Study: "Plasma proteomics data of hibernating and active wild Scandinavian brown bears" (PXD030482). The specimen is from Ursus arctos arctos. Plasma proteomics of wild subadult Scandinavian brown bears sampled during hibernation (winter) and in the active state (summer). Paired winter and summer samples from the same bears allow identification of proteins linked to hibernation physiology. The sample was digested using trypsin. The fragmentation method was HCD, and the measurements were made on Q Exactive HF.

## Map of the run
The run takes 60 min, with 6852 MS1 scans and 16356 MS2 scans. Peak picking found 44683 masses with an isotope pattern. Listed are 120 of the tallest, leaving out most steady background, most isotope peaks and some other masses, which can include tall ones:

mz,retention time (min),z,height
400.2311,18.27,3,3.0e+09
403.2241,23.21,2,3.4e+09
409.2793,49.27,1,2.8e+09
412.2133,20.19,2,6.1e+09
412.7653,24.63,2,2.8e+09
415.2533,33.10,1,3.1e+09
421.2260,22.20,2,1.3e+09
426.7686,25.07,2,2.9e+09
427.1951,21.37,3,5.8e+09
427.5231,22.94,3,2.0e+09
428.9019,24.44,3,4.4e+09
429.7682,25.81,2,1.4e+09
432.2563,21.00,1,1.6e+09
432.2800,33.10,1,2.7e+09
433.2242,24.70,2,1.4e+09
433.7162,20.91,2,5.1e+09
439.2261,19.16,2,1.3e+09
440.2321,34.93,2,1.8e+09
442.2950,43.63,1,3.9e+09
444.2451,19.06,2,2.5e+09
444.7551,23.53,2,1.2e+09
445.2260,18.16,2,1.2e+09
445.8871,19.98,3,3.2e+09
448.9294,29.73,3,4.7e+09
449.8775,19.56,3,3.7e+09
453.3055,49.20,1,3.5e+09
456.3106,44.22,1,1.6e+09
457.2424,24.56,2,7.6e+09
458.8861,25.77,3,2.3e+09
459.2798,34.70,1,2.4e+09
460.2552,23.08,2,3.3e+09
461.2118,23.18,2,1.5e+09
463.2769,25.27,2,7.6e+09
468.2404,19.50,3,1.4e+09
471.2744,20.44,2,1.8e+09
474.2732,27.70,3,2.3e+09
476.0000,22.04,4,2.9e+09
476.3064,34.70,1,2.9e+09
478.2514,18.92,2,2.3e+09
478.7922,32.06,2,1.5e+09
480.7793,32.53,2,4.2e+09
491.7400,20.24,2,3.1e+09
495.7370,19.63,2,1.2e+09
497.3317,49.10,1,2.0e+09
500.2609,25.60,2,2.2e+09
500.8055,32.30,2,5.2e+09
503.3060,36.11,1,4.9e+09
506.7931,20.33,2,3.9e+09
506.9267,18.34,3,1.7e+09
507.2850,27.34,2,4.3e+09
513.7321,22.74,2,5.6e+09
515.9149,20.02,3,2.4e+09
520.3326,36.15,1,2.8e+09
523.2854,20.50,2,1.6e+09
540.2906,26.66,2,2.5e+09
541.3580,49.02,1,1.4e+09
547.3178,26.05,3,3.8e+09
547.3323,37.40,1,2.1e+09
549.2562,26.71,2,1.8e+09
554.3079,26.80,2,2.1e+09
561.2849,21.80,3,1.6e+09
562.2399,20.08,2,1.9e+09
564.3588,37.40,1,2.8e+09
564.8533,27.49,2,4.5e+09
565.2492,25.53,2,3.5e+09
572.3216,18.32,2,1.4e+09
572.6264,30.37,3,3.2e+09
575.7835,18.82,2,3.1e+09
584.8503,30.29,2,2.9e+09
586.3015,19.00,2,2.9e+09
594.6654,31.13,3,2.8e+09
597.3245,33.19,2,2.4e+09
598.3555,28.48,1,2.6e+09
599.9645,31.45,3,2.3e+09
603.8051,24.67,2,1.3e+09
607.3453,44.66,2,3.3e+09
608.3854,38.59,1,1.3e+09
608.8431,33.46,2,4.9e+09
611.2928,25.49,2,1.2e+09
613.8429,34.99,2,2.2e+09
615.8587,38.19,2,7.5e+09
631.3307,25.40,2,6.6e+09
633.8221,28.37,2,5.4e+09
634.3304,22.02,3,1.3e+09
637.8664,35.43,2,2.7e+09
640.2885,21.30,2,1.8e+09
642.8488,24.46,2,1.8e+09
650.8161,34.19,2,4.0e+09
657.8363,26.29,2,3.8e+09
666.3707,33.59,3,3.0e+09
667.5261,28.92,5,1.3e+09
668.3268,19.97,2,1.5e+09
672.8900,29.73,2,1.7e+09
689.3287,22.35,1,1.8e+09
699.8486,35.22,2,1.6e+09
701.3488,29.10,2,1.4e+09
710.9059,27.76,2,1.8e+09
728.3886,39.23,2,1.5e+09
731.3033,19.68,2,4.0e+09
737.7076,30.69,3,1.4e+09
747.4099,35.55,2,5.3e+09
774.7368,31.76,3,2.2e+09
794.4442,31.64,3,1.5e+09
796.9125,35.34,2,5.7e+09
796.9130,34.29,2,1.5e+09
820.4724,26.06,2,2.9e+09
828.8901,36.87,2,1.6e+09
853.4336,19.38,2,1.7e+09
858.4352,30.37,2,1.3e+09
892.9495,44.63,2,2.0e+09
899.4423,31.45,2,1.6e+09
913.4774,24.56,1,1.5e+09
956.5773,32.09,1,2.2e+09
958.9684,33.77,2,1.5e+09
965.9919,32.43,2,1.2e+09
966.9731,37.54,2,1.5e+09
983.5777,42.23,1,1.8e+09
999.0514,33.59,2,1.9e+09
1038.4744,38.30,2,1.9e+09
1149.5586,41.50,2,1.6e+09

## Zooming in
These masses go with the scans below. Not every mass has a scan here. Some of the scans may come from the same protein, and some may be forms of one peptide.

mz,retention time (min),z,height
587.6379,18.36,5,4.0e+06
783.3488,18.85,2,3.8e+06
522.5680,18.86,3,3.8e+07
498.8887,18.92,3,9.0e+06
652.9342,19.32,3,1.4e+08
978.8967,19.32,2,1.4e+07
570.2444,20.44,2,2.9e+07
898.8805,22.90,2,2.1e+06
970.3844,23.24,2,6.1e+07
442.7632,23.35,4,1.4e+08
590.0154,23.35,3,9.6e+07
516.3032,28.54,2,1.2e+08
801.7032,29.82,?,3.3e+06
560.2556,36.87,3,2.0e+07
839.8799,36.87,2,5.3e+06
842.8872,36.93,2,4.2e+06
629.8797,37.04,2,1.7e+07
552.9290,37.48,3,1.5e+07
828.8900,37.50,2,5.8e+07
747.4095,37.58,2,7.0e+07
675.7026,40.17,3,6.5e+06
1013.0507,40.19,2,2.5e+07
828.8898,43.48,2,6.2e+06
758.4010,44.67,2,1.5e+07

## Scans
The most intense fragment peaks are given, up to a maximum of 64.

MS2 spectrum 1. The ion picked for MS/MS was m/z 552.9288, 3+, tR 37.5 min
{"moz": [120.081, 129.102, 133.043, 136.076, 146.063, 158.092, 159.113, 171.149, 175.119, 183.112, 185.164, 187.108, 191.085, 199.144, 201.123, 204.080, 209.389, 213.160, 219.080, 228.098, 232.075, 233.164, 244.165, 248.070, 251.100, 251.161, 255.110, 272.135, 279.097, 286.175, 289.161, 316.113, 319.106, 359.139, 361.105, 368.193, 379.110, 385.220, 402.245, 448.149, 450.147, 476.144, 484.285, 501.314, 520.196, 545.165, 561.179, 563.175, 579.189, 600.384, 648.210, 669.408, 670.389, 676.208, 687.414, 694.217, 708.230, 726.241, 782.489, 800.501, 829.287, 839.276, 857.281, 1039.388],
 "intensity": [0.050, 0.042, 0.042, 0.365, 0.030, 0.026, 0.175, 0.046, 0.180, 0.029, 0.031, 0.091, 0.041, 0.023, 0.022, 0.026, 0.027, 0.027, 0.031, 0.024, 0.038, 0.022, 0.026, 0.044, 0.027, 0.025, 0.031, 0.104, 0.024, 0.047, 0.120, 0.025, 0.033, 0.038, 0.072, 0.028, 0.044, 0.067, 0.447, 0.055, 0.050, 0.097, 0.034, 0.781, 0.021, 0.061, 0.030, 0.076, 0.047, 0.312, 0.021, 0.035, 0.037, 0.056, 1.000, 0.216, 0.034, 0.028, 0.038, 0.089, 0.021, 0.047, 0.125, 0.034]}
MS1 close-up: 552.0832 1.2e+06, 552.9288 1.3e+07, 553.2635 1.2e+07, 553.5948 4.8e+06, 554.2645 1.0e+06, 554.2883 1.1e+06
Labelled peaks: y1 +R = 175.12 | y2 +N = 289.16 | y3 +L = 402.25 | y4 +V = 501.31 | y4++ = 251.16 | y5 +V = 600.38 | y6 +S = 687.41 | y7 +L = 800.50 | b2 +MS = 219.08 | b3 +C[Carbamidomethyl] = 379.11 | b4 +A = 450.15 | b5 +E = 579.19 | b6 +D = 694.22 | b7 +Y = 857.28 | y1-NH3 = 158.09 | y2-NH3 = 272.14 | y3-NH3 = 385.22 | y4-NH3 = 484.29 | y6-H2O = 669.41 | y6-NH3 = 670.39 | y7-H2O = 782.49 | b5-H2O = 561.18 | b6-H2O = 676.21 | b7-H2O = 839.28 | b9-H2O = 1039.39 | a2 = 191.09 | a7 = 829.29 | SV-CO internal = 159.11 | VV-CO internal = 171.15 | LS-H2O internal = 183.11 | VL-CO internal = 185.16 | SV internal = 187.11 | VV internal = 199.14 | LS internal = 201.12 | C[Carbamidomethyl]A-CO internal = 204.08 | VL internal = 213.16 | C[Carbamidomethyl]A internal = 232.08 | SC[Carbamidomethyl] internal = 248.07 | DY internal = 279.10 | SVV internal = 286.18 | AED internal = 316.11 | SC[Carbamidomethyl]A internal = 319.11 | SC[Carbamidomethyl]AE internal = 448.15 | C[Carbamidomethyl]AED internal = 476.14 | imm. C(cam) = 133.04 | imm. Y = 136.08
Putative IDs:
1) MSC[Carbamidomethyl]AEDYLSVVLNR - confident, 99%

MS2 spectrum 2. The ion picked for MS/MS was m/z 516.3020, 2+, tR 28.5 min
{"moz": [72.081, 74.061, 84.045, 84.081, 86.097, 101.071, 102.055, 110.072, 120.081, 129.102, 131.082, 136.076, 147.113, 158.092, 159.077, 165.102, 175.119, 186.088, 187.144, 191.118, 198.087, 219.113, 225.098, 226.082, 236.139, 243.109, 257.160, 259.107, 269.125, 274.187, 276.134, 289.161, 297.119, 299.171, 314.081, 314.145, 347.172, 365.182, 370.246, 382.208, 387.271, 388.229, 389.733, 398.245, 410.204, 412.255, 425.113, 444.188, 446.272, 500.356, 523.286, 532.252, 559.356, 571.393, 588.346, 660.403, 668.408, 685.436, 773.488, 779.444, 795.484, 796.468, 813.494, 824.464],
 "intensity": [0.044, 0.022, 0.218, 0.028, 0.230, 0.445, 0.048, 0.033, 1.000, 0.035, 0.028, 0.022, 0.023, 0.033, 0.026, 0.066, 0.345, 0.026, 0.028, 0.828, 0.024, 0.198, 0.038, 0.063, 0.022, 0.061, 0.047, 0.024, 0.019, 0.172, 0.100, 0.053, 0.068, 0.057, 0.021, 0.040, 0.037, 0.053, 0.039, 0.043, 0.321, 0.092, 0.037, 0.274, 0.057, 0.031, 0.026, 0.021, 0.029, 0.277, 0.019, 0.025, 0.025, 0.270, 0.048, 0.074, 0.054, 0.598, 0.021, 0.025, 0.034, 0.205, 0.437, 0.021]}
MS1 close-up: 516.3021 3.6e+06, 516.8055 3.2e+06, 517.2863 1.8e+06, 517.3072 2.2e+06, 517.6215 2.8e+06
Labelled peaks: y1 +R = 175.12 | y2 +V = 274.19 | y3 +L = 387.27 | y4 +L = 500.36 | y5 +A = 571.39 | y6 +N = 685.44 | y7 +Q = 813.49 | b2 +AF = 219.11 | b3 +Q = 347.17 | b5 +NA = 532.25 | y1-NH3 = 158.09 | y2-NH3 = 257.16 | y3-NH3 = 370.25 | y6-NH3 = 668.41 | y7-NH3 = 796.47 | b4-NH3 = 444.19 | a2 = 191.12 | NA internal = 186.09 | QN internal = 243.11 | FQ internal = 276.13 | NAL internal = 299.17 | QNA internal = 314.15 | NALL internal = 412.26 | imm. V = 72.08 | imm. Q-NH3 = 84.05 | imm. L/I = 86.10 | imm. Q = 101.07 | imm. F = 120.08
Putative IDs:
1) AFQNALLVR - confident, 99%

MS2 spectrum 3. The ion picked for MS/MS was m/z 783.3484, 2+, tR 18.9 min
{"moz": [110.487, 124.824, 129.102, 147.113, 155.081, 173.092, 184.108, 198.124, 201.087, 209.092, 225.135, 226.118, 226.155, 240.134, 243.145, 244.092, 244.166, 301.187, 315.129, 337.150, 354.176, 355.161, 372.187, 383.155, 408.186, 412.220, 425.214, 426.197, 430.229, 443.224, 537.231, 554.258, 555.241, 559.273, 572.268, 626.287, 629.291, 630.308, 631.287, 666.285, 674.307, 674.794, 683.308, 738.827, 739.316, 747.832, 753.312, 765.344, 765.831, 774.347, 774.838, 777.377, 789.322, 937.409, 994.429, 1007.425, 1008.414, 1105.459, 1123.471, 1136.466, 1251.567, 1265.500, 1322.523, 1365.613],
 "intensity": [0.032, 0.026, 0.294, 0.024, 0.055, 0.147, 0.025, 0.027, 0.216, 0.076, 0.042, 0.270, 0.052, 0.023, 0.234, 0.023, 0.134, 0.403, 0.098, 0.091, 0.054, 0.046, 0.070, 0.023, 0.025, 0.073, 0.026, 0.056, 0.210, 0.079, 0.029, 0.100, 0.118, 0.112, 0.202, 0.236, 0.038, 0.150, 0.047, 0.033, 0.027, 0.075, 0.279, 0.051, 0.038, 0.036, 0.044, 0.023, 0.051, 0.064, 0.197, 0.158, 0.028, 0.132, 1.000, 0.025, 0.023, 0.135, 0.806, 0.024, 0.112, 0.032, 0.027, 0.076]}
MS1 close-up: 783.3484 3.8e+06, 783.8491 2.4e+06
Labelled peaks: y1 +K = 147.11 | y2 +P = 244.17 | y3 +G = 301.19 | y4 +E = 430.23 | y5 +E = 559.27 | y6 +A = 630.31 | y7 +F = 777.38 | y8 +C[Carbamidomethyl] = 937.41 | y9 +G = 994.43 | y10 +E = 1123.47 | y11 +K = 1251.57 | y11++ = 626.29 | y12 +N = 1365.61 | y12++ = 683.31 | y13++ +E = 747.83 | b2 +AE = 201.09 | b3 +N = 315.13 | b4 +K = 443.22 | b5 +E = 572.27 | b6 +G = 629.29 | b7 +C[Carbamidomethyl] = 789.32 | b9 +FA = 1007.43 | b10 +E = 1136.47 | b11 +E = 1265.50 | b12 +G = 1322.52 | y1-H2O = 129.10 | y2-H2O = 226.16 | y4-H2O = 412.22 | y10-H2O = 1105.46 | y12-H2O++ = 674.31 | y12-NH3++ = 674.79 | y13-H2O++ = 738.83 | y13-NH3++ = 739.32 | b4-H2O = 425.21 | b4-NH3 = 426.20 | b5-H2O = 554.26 | b5-NH3 = 555.24 | a2 = 173.09 | p-H2O++ = 774.35 | p-NH3++ = 774.84 | GP internal = 155.08 | NK internal = 243.15 | EN internal = 244.09 | ENK-H2O internal = 354.18 | ENK internal = 372.19
Putative IDs:
1) AENKEGC[Carbamidomethyl]FAEEGPK - confident, 99%

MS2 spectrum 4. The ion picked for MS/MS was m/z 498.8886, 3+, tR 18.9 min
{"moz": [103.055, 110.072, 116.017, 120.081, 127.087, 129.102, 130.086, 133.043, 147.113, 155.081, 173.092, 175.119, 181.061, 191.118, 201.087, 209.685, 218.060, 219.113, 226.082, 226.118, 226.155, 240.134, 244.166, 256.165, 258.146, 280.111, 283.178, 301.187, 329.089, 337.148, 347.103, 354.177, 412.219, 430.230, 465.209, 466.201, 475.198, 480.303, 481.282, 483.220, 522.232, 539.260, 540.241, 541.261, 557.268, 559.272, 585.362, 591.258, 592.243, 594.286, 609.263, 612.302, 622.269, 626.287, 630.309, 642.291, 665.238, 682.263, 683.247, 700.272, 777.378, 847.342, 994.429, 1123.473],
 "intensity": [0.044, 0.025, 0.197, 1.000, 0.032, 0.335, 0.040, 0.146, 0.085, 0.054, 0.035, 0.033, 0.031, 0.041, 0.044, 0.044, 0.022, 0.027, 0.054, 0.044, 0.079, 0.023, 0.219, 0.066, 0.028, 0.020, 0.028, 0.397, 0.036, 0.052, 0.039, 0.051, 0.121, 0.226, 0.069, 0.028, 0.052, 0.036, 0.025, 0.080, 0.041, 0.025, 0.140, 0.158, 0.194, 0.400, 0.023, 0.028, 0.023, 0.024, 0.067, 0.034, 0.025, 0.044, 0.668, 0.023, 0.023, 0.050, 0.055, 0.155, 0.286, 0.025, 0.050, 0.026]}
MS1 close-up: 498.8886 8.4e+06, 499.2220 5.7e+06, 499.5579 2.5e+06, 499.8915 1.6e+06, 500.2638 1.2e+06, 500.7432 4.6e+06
Relative to scan 3, this peptide measures about 71.04 Da lighter. The peaks in common include scan 3's y3, y4, y5, y6, y7, y9, y10 and y11++.
Labelled peaks: y1 +K = 147.11 | y2 +P = 244.17 | y3 +G = 301.19 | y4 +E = 430.23 | y5 +E = 559.27 | y6 +A = 630.31 | y7 +F = 777.38 | y9 +GC[Carbamidomethyl] = 994.43 | y10 +E = 1123.47 | y11++ +K = 626.29 | y1-H2O = 129.10 | y1-NH3 = 130.09 | y2-H2O = 226.16 | y3-H2O = 283.18 | y4-H2O = 412.22 | y5-H2O = 541.26 | y6-H2O = 612.30 | b2-H2O = 226.08 | b3-H2O = 354.18 | b4-H2O = 483.22 | b5-H2O = 540.24 | b6-H2O = 700.27 | b7-H2O = 847.34 | GP-CO internal = 127.09 | GP internal = 155.08 | AE-CO internal = 173.09 | FA-CO internal = 191.12 | AE internal = 201.09 | GC[Carbamidomethyl] internal = 218.06 | FA internal = 219.11 | KE-H2O internal = 240.13 | KE internal = 258.15 | EGC[Carbamidomethyl]-H2O internal = 329.09 | EGC[Carbamidomethyl] internal = 347.10 | KEGC[Carbamidomethyl] internal = 475.20 | imm. F = 120.08 | imm. C(cam) = 133.04
Putative IDs:
1) ENKEGC[Carbamidomethyl]FAEEGPK - confident, 99%

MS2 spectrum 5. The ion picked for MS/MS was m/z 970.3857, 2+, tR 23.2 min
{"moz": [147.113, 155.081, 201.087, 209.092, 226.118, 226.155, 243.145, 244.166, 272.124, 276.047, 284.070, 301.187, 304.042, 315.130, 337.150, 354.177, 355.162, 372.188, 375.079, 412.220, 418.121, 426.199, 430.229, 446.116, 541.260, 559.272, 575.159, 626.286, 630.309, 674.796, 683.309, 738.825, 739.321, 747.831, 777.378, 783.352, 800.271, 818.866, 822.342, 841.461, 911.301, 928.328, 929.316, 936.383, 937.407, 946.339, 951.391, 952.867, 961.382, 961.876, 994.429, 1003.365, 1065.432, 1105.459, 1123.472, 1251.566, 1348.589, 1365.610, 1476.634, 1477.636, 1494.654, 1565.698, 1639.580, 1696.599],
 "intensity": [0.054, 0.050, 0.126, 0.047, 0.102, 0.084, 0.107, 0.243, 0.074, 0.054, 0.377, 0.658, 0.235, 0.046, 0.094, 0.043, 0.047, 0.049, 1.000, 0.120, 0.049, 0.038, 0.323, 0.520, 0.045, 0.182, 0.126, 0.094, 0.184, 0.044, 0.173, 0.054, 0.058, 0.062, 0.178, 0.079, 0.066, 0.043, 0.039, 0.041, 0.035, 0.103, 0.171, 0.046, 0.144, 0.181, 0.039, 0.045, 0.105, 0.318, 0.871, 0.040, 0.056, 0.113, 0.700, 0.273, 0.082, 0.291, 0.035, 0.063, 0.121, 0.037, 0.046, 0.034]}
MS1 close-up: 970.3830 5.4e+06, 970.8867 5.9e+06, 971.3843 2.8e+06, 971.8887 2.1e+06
Labelled peaks: -
Putative IDs: no peptide assigned

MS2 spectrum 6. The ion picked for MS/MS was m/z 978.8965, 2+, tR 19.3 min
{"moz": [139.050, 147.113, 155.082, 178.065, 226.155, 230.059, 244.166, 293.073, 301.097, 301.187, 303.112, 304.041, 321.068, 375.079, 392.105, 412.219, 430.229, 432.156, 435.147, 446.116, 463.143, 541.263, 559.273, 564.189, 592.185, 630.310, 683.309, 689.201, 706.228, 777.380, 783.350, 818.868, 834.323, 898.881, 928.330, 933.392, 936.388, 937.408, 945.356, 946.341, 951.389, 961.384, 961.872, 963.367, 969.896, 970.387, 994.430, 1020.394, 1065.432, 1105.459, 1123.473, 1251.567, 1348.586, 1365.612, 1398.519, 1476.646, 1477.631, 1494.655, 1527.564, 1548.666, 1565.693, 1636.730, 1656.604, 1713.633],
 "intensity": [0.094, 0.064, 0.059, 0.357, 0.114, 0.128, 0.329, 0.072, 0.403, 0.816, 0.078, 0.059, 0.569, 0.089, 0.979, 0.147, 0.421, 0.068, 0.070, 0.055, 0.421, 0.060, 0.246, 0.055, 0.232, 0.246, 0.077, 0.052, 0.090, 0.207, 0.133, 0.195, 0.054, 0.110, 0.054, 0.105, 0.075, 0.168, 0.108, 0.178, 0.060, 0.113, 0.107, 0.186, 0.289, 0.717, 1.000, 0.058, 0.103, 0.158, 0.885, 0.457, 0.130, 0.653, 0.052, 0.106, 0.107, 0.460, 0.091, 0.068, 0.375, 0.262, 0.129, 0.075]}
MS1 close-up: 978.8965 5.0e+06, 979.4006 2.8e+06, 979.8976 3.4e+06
Relative to scan 3, the neutral mass is about 391.10 Da heavier. The peaks in common include that scan's y6, y7, y8, y9, y10, y11, y12 and y12++. Moved by the same mass: scan 3's b2 to 592.19 (b5 here), b3 to 706.23 (b6 here), b4 to 834.32 (b7 here), b5 to 963.37 (b8 here), b6 to 1020.39 (b9 here).
Labelled peaks: y1 +K = 147.11 | y2 +P = 244.17 | y3 +G = 301.19 | y4 +E = 430.23 | y5 +E = 559.27 | y6 +A = 630.31 | y7 +F = 777.38 | y8 +C[Carbamidomethyl] = 937.41 | y9 +G = 994.43 | y10 +E = 1123.47 | y11 +K = 1251.57 | y12 +N = 1365.61 | y12++ = 683.31 | y13 +E = 1494.66 | y14 +A = 1565.69 | y14++ = 783.35 | y15 +A = 1636.73 | y15++ = 818.87 | y16++ +C[Carbamidomethyl] = 898.88 | b2 +C[Carbamidomethyl]C[Carbamidomethyl] = 321.07 | b3 +A = 392.11 | b4 +A = 463.14 | b5 +E = 592.19 | b6 +N = 706.23 | b7 +K = 834.32 | b8 +E = 963.37 | b9 +G = 1020.39 | b12 +C[Carbamidomethyl]FA = 1398.52 | b13 +E = 1527.56 | b14 +E = 1656.60 | b15 +G = 1713.63 | y2-H2O = 226.16 | y4-H2O = 412.22 | y5-H2O = 541.26 | y10-H2O = 1105.46 | y12-NH3 = 1348.59 | y13-H2O = 1476.65 | y13-NH3 = 1477.63 | y14-NH3 = 1548.67 | b6-NH3 = 689.20 | b8-H2O = 945.36 | b8-NH3 = 946.34 | a2 = 293.07 | a4 = 435.15 | a5 = 564.19 | p-H2O++ = 969.90 | p-NH3++ = 970.39 | GP internal = 155.08 | C[Carbamidomethyl]AA internal = 303.11 | C[Carbamidomethyl]AAE internal = 432.16
Putative IDs:
1) C[Carbamidomethyl]C[Carbamidomethyl]AAENKEGC[Carbamidomethyl]FAEEGPK - confident, 99%

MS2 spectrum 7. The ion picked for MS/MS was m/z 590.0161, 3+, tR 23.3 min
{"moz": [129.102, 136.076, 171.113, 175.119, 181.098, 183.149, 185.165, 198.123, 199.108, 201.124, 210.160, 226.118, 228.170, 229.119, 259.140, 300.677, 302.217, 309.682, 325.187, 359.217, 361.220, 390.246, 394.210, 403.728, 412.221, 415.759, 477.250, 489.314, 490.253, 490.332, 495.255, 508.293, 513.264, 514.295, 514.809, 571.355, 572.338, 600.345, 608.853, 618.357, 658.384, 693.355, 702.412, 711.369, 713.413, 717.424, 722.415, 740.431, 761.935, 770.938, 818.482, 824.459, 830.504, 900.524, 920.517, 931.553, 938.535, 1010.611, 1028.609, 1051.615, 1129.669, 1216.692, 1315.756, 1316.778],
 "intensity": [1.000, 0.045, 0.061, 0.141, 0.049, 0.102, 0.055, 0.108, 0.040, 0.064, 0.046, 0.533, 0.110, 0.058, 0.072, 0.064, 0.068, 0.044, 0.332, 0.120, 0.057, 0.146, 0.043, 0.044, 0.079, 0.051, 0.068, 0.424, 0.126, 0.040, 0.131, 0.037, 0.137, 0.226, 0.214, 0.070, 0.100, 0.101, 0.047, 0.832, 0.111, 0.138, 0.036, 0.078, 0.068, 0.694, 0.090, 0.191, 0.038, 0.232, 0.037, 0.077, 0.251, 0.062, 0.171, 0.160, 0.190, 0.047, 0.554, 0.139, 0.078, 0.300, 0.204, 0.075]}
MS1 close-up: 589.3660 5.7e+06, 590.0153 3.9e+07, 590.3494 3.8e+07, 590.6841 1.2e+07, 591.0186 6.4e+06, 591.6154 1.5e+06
Labelled peaks: y3 +SRK = 390.25 | y4 +V = 489.31 | y5 +E = 618.36 | y5++ = 309.68 | y6 +V = 717.42 | y6++ = 359.22 | y7 +L = 830.50 | y7++ = 415.76 | y8 +T = 931.55 | y9 +P = 1028.61 | y9++ = 514.81 | y10 +T = 1129.67 | y11 +S = 1216.69 | y11++ = 608.85 | y12 +V = 1315.76 | y12++ = 658.38 | y13++ +Q = 722.42 | y14++ +P = 770.94 | y14+++ = 514.30 | b2 +KV = 228.17 | b7 = 740.43 | b9 +PT = 938.54 | b10 +L = 1051.62 | y1-H2O = 129.10 | y5-H2O = 600.35 | y5-H2O++ = 300.68 | y13-H2O++ = 713.41 | y14-H2O++ = 761.94 | b2-H2O = 210.16 | b9-H2O = 920.52 | TP-CO internal = 171.11 | TP-H2O internal = 181.10 | PQ-CO internal = 198.12 | TP internal = 199.11 | VE-CO internal = 201.12 | PQ internal = 226.12 | VE internal = 229.12 | VPQ internal = 325.19 | PQVS internal = 412.22 | PQVST internal = 513.26
Putative IDs:
1) KVPQVSTPTLVEVSRK - confident, 99%

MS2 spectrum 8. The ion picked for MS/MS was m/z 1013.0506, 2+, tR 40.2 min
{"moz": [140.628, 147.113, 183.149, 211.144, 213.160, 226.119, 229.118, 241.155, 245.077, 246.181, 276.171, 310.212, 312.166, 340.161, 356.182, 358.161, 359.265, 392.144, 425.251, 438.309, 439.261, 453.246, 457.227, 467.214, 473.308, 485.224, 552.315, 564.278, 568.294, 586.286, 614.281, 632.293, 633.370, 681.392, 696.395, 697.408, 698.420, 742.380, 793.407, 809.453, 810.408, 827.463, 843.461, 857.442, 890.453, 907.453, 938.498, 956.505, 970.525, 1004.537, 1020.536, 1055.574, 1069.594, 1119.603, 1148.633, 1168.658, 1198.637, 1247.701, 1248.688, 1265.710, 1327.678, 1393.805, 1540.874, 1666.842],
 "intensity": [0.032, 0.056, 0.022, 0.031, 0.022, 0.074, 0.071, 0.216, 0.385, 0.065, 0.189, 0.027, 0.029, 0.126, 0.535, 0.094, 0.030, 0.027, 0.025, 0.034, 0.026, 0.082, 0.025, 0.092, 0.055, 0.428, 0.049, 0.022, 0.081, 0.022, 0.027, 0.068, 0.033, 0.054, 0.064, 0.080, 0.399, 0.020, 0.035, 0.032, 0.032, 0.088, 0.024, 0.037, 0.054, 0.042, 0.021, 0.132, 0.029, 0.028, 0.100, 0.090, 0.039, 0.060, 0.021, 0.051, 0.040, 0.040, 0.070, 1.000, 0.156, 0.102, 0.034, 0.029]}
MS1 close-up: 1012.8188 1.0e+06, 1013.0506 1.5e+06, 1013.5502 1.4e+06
Labelled peaks: y1 +K = 147.11 | y2 +V = 246.18 | y3 +L = 359.27 | y4 +N = 473.31 | y6 +PQ = 698.42 | y7 +E = 827.46 | y8 +E = 956.51 | y9 +V = 1055.57 | y10 +L = 1168.66 | y11 +P = 1265.71 | y12 +K = 1393.81 | y12++ = 697.41 | y13 +F = 1540.87 | b2 +[Formyl]-VL = 241.16 | b3 +D = 356.18 | b4 +E = 485.22 | b5 +F = 632.29 | b7 +KP = 857.44 | b8 +L = 970.53 | b9 +V = 1069.59 | b10 +E = 1198.64 | b11 +E = 1327.68 | b14 +PQN = 1666.84 | y6-NH3 = 681.39 | y7-H2O = 809.45 | y8-H2O = 938.50 | y11-H2O = 1247.70 | y11-NH3 = 1248.69 | b4-H2O = 467.21 | b5-H2O = 614.28 | b6-H2O = 742.38 | a2 = 213.16 | a4 = 457.23 | p-NH3++ = 1004.54 | PL-CO internal = 183.15 | PL internal = 211.14 | PQ internal = 226.12 | LD internal = 229.12 | DE internal = 245.08 | FK internal = 276.17 | PLV internal = 310.21 | PQN internal = 340.16 | LDE internal = 358.16 | DEF internal = 392.14 | KPLV internal = 438.31 | PQNL internal = 453.25 | PQNLV internal = 552.32 | PLVEE internal = 568.29
Putative IDs:
1) [Formyl]-VLDEFKPLVEEPQNLVK - probable, 90%

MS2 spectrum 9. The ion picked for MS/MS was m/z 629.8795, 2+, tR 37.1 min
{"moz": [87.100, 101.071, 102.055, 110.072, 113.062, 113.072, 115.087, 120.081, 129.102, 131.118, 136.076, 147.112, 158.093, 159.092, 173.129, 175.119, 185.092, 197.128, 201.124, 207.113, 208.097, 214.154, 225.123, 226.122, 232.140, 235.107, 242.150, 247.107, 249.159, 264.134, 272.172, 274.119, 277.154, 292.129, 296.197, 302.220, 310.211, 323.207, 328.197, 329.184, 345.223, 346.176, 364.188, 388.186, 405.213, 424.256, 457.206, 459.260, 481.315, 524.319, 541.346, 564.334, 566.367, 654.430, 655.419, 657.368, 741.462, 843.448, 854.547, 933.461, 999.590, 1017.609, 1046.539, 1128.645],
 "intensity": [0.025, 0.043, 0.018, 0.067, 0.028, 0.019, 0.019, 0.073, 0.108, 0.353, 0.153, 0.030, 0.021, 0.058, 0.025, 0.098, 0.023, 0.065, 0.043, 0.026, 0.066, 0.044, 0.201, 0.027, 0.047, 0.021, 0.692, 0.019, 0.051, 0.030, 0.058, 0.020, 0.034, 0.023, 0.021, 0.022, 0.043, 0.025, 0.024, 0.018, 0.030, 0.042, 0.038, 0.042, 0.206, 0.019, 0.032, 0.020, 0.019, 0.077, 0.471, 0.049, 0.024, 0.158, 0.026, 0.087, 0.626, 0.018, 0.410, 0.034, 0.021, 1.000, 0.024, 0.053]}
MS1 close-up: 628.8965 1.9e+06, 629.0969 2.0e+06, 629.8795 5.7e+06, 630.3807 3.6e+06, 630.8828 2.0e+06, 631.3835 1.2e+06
Labelled peaks: y1 +R = 175.12 | y2 +G = 232.14 | y3 +L = 345.22 | y5 +PV = 541.35 | y6 +L = 654.43 | y7 +S = 741.46 | y8 +L = 854.55 | y9 +Y = 1017.61 | b2 +LQ = 242.15 | b3 +Y = 405.21 | y1-NH3 = 158.09 | y3-NH3 = 328.20 | y5-NH3 = 524.32 | y9-H2O = 999.59 | y10-NH3 = 1128.65 | y10-H2O++ = 564.33 | b2-NH3 = 225.12 | b3-NH3 = 388.19 | a2 = 214.15 | LS-CO internal = 173.13 | PV internal = 197.13 | LS internal = 201.12 | YL-CO internal = 249.16 | QY-CO internal = 264.13 | YL internal = 277.15 | QY internal = 292.13 | LPV internal = 310.21 | YLS-H2O internal = 346.18 | YLS internal = 364.19 | imm. Q = 101.07 | imm. Y = 136.08
Putative IDs:
1) LQYLSLPVLGR - confident, 99%

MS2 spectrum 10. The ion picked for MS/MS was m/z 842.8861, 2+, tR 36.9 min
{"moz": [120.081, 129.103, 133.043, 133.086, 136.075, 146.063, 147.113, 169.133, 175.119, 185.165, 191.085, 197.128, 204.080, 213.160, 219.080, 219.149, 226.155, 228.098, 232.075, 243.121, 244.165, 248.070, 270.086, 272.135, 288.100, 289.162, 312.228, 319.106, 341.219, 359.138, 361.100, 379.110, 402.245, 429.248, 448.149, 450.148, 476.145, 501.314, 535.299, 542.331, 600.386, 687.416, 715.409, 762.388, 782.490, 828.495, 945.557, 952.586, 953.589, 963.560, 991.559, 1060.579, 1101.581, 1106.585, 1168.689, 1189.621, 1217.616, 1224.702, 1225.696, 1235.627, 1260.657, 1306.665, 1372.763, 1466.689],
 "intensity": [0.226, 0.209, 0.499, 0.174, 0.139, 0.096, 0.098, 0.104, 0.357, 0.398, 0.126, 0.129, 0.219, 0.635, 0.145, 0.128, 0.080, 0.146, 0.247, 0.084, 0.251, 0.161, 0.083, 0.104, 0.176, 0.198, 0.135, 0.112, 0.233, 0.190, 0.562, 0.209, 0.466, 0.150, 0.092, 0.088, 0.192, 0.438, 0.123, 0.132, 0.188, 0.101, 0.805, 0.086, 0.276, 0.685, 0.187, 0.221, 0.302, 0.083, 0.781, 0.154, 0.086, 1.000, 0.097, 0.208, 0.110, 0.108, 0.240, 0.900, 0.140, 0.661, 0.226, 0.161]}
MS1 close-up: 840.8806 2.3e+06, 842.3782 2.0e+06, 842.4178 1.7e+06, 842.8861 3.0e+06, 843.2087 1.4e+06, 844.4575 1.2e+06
Relative to scan 1, the neutral mass is about 27.99 Da heavier. Recurring here: scan 1's b2, b3, b4, y1, y2, y3, y4 and y5. Shifted by that mass: scan 1's y6 to 715.41, y7 to 828.50.
Labelled peaks: y1 +R = 175.12 | y2 +N = 289.16 | y3 +L = 402.25 | y4 +V = 501.31 | y5 +V = 600.39 | y6 +S[Formyl] = 715.41 | y7 +L = 828.50 | y8 +Y = 991.56 | y9 +D = 1106.59 | y10 +E = 1235.63 | y11 +A = 1306.67 | y12 +C[Carbamidomethyl] = 1466.69 | b2 +MS = 219.08 | b3 +C[Carbamidomethyl] = 379.11 | b4 +A = 450.15 | y2-NH3 = 272.14 | y10-H2O = 1217.62 | b3-H2O = 361.10 | a2 = 191.09 | VL-CO internal = 185.17 | C[Carbamidomethyl]A-CO internal = 204.08 | VL internal = 213.16 | C[Carbamidomethyl]A internal = 232.08 | SC[Carbamidomethyl] internal = 248.07 | VVL internal = 312.23 | SC[Carbamidomethyl]A internal = 319.11 | SC[Carbamidomethyl]AE internal = 448.15 | C[Carbamidomethyl]AED internal = 476.15 | imm. C(cam) = 133.04 | imm. Y = 136.08
Putative IDs:
1) MSC[Carbamidomethyl]AEDYLS[Formyl]VVLNR - probable, 90%

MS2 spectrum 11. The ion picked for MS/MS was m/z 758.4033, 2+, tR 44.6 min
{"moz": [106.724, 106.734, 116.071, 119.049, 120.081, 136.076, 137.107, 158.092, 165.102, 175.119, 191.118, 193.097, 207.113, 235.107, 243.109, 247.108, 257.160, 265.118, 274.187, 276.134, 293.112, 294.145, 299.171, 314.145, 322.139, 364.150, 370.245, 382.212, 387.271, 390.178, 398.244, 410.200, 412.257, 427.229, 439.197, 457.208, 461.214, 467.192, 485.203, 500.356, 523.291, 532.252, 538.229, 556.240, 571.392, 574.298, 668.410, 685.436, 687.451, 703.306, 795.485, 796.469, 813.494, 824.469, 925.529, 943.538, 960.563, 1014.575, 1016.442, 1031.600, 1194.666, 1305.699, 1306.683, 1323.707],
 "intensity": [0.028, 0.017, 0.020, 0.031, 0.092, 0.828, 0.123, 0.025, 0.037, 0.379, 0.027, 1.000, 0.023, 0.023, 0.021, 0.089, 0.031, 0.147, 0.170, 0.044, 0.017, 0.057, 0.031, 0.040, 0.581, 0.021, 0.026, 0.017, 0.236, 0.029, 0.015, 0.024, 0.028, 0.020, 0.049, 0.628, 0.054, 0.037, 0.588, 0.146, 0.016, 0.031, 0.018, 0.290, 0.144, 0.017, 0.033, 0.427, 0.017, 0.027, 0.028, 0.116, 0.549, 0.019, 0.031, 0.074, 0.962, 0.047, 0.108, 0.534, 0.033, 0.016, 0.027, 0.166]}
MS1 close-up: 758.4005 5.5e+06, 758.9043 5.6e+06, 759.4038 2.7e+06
Labelled peaks: -
Putative IDs: no confident match

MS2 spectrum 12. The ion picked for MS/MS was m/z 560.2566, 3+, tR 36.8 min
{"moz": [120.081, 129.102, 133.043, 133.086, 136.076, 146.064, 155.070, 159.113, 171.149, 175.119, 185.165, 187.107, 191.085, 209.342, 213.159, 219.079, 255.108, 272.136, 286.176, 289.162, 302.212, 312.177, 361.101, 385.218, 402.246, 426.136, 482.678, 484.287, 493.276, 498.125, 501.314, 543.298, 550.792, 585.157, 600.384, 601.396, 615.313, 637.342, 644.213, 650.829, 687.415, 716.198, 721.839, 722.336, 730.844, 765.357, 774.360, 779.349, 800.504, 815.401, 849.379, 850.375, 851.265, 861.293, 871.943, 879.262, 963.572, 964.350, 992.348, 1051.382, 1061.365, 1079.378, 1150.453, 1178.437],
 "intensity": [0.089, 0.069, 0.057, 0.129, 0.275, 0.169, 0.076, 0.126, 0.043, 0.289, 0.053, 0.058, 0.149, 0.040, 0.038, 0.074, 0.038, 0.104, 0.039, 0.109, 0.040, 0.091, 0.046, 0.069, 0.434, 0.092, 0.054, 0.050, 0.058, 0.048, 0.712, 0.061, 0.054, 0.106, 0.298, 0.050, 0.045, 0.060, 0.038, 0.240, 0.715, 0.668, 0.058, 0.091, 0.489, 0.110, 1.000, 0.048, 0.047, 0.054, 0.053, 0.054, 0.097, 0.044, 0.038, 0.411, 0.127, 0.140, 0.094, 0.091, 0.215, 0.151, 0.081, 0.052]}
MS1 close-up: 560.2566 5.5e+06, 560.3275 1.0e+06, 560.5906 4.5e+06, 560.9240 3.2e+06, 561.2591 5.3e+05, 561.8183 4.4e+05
Against scan 1, this peptide measures about 21.98 Da heavier. Shared peaks include that scan's b2, y1, y2, y3, y4, y5, y6 and y7. Moved by the same mass: scan 1's b6 to 716.20, b7 to 879.26.
Labelled peaks: y1 +R = 175.12 | y2 +N = 289.16 | y3 +L = 402.25 | y4 +V = 501.31 | y5 +V = 600.38 | y6 +S = 687.42 | y7 +L = 800.50 | y10++ +E[Cation:Na]DY = 615.31 | y11++ +A = 650.83 | y12++ +C[Carbamidomethyl] = 730.84 | y13++ +S = 774.36 | b2 +MS = 219.08 | b6 = 716.20 | b7 +Y = 879.26 | b8 +L = 992.35 | b9 +S = 1079.38 | b10 +V = 1178.44 | y2-NH3 = 272.14 | y3-NH3 = 385.22 | y4-NH3 = 484.29 | y12-H2O++ = 721.84 | y12-NH3++ = 722.34 | y13-H2O++ = 765.36 | b3-H2O = 361.10 | b9-H2O = 1061.37 | a2 = 191.09 | a7 = 851.27 | a8 = 964.35 | a9 = 1051.38 | a10 = 1150.45 | SV-CO internal = 159.11 | VL-CO internal = 185.17 | SV internal = 187.11 | VL internal = 213.16 | SVV internal = 286.18 | C[Carbamidomethyl]AE[Cation:Na]D internal = 498.13 | imm. C(cam) = 133.04 | imm. Y = 136.08
Putative IDs:
1) MSC[Carbamidomethyl]AEDYLSVVLNR + a sodium ion in place of a proton (+21.982 Da) (site open) - probable, 90%

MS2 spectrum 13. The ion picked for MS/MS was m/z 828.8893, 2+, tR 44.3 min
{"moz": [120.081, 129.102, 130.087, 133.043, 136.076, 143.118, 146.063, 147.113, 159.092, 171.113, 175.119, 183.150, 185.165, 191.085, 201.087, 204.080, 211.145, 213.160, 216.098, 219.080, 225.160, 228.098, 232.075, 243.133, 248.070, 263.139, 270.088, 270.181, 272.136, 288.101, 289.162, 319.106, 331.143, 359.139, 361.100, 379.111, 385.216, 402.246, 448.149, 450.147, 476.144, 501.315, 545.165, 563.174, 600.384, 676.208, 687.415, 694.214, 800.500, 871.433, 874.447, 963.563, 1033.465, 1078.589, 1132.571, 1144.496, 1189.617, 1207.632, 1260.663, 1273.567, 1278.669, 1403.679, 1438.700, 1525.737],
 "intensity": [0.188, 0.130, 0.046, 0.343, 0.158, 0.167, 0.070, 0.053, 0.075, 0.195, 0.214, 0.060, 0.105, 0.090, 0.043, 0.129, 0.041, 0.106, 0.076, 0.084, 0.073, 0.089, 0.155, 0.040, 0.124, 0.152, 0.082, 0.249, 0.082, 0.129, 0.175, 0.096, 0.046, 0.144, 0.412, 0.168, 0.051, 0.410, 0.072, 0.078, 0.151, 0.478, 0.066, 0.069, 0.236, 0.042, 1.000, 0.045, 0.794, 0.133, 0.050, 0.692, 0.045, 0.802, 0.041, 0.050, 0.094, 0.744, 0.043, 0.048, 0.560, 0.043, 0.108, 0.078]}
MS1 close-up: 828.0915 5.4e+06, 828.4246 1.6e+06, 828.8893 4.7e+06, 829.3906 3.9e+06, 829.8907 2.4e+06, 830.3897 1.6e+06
Same neutral mass as scan 1, at another charge, but 7 min later. Shared peaks include scan 1's b6, y1, y2, y3, y4, y5, y6 and y7.
Labelled peaks: y1 +R = 175.12 | y2 +N = 289.16 | y3 +L = 402.25 | y4 +V = 501.32 | y5 +V = 600.38 | y6 +S = 687.42 | y7 +L = 800.50 | y8 +Y = 963.56 | y9 +D = 1078.59 | y10 +E = 1207.63 | y11 +A = 1278.67 | y12 +C[Carbamidomethyl] = 1438.70 | y13 +S = 1525.74 | b2 +MS = 219.08 | b3 +C[Carbamidomethyl] = 379.11 | b4 +A = 450.15 | b6 +ED = 694.21 | y2-NH3 = 272.14 | y3-NH3 = 385.22 | y10-H2O = 1189.62 | y11-H2O = 1260.66 | b3-H2O = 361.10 | b6-H2O = 676.21 | a2 = 191.09 | VL-CO internal = 185.17 | AE internal = 201.09 | C[Carbamidomethyl]A-CO internal = 204.08 | VL internal = 213.16 | C[Carbamidomethyl]A internal = 232.08 | SC[Carbamidomethyl] internal = 248.07 | SC[Carbamidomethyl]A internal = 319.11 | SC[Carbamidomethyl]AE internal = 448.15 | C[Carbamidomethyl]AED internal = 476.14 | imm. C(cam) = 133.04 | imm. Y = 136.08
Putative IDs:
1) MSC[Carbamidomethyl]AEDYLSVVLNR - confident, 99%

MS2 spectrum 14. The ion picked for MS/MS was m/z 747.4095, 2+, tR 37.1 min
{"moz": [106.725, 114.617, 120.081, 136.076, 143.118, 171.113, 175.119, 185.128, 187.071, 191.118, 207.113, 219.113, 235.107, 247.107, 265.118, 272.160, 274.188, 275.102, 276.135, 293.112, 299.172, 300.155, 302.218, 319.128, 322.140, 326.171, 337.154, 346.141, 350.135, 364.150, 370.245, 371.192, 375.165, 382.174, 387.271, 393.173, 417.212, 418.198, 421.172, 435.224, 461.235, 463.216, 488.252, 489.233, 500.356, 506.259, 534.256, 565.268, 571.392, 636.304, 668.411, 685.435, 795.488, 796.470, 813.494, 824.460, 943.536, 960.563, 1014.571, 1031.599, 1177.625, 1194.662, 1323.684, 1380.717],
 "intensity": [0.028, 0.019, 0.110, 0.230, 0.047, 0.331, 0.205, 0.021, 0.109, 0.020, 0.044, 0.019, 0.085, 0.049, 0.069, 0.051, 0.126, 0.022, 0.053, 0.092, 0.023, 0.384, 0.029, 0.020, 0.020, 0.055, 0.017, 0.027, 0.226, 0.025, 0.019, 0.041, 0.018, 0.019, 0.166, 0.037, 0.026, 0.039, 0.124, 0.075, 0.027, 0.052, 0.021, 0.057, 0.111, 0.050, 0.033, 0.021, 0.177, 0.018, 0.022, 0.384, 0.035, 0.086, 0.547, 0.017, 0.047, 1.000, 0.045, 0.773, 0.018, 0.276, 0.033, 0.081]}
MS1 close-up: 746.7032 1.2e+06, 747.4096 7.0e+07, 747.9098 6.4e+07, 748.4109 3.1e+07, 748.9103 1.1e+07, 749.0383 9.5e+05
Relative to scan 2, this peptide measures about 462.21 Da heavier. Shared peaks include that scan's y1, y2, y3, y4, y5, y6 and y7.
Labelled peaks: y1 +R = 175.12 | y2 +V = 274.19 | y3 +L = 387.27 | y4 +L = 500.36 | y5 +A = 571.39 | y6 +N = 685.44 | y7 +Q = 813.49 | y8 +F = 960.56 | y9 +A = 1031.60 | y10 +Y = 1194.66 | y12 +GE = 1380.72 | b2 +LG = 171.11 | b3 +E = 300.16 | b4 +Y = 463.22 | b5 +A = 534.26 | y3-NH3 = 370.25 | y6-NH3 = 668.41 | y7-NH3 = 796.47 | y8-NH3 = 943.54 | y9-NH3 = 1014.57 | a2 = 143.12 | a3 = 272.16 | a4 = 435.22 | a5 = 506.26 | AL internal = 185.13 | GE internal = 187.07 | AF-CO internal = 191.12 | YA-CO internal = 207.11 | AF internal = 219.11 | YA internal = 235.11 | EY-CO internal = 265.12 | EY-H2O internal = 275.10 | FQ internal = 276.14 | EY internal = 293.11 | NAL internal = 299.17 | EYA-H2O internal = 346.14 | GEY internal = 350.14 | EYA internal = 364.15 | YAF internal = 382.17 | GEYA internal = 421.17 | imm. F = 120.08 | imm. Y = 136.08
Putative IDs:
1) LGEYAFQNALLVR - confident, 99%

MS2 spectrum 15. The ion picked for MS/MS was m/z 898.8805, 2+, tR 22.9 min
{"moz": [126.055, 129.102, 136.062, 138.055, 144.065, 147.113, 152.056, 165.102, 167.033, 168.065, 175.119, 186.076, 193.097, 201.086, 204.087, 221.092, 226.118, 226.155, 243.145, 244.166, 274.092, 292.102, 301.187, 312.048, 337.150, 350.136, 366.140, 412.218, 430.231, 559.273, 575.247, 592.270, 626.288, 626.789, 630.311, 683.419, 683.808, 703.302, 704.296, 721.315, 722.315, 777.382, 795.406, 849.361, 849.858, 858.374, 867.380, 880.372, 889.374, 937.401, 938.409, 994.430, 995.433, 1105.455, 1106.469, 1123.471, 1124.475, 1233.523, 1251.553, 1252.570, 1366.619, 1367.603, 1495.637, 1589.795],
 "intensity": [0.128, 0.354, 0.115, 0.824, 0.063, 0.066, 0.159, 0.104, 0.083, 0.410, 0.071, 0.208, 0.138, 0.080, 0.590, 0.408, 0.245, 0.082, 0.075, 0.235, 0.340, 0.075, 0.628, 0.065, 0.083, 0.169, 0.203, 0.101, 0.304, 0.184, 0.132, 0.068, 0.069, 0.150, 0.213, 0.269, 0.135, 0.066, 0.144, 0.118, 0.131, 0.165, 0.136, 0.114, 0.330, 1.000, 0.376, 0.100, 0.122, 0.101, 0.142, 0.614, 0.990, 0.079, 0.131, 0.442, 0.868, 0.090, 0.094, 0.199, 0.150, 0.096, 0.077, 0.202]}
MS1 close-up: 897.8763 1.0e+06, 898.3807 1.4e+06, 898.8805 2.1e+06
Compared with scan 6, the neutral mass is about 160.03 Da lighter. Shared peaks include that scan's y3, y4, y5, y6, y7, y8, y9 and y10.
Labelled peaks: y1 +K = 147.11 | y2 +P = 244.17 | y3 +G = 301.19 | y4 +E = 430.23 | y5 +E = 559.27 | y6 +A = 630.31 | y7 +F = 777.38 | y8 +C[Carbamidomethyl] = 937.40 | y9 +G = 994.43 | y10 +E = 1123.47 | y11++ +K = 626.29 | y1-H2O = 129.10 | y2-H2O = 226.16 | y4-H2O = 412.22 | y10-H2O = 1105.46
Putative IDs:
1) C[Carbamidomethyl]AAENKEGC[Carbamidomethyl]FAEEGPK - confident, 99%

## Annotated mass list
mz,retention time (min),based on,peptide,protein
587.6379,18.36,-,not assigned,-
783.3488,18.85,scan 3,AENKEGC[Carbamidomethyl]FAEEGPK,ALB
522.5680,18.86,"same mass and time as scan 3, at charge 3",AENKEGC[Carbamidomethyl]FAEEGPK,ALB
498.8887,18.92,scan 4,ENKEGC[Carbamidomethyl]FAEEGPK,ALB
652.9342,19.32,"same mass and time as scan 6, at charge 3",C[Carbamidomethyl]C[Carbamidomethyl]AAENKEGC[Carbamidomethyl]FAEEGPK,ALB
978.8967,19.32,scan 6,C[Carbamidomethyl]C[Carbamidomethyl]AAENKEGC[Carbamidomethyl]FAEEGPK,ALB
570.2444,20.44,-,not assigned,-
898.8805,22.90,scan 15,C[Carbamidomethyl]AAENKEGC[Carbamidomethyl]FAEEGPK,ALB
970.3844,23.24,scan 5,not assigned,-
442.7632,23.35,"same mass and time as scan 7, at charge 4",KVPQVSTPTLVEVSRK,ALB
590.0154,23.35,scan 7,KVPQVSTPTLVEVSRK,ALB
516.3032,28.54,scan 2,AFQNALLVR,ALB
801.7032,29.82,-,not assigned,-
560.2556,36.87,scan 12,MSC[Carbamidomethyl]AEDYLSVVLNR with a sodium ion in place of a proton (+21.982 Da) (unlocalised),ALB
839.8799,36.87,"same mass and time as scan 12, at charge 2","MSC[Carbamidomethyl]AEDYLSVVLNR plus a sodium ion in place of a proton (+21.982 Da), site not determined",ALB
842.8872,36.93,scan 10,MSC[Carbamidomethyl]AEDYLS[Formyl]VVLNR,ALB
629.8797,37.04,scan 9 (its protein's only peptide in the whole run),LQYLSLPVLGR,CFD (rests on one peptide)
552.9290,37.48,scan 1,MSC[Carbamidomethyl]AEDYLSVVLNR,ALB
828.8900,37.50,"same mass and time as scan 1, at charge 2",MSC[Carbamidomethyl]AEDYLSVVLNR,ALB
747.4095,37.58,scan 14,LGEYAFQNALLVR,ALB
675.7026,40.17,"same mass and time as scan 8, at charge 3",[Formyl]-VLDEFKPLVEEPQNLVK,ALB
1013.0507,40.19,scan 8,[Formyl]-VLDEFKPLVEEPQNLVK,ALB
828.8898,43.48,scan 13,MSC[Carbamidomethyl]AEDYLSVVLNR,ALB
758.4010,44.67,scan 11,not assigned,-

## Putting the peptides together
- Scans 1, 2, 3, 4, 6, 7, 8, 10, 12, 13, 14 and 15: 9 peptides of Albumin (ALB, A0A384C9B0, Ursus maritimus). These scans cover residues 397-413, 422-434, 438-453, 470-483 and 582-598 of its 608 residues.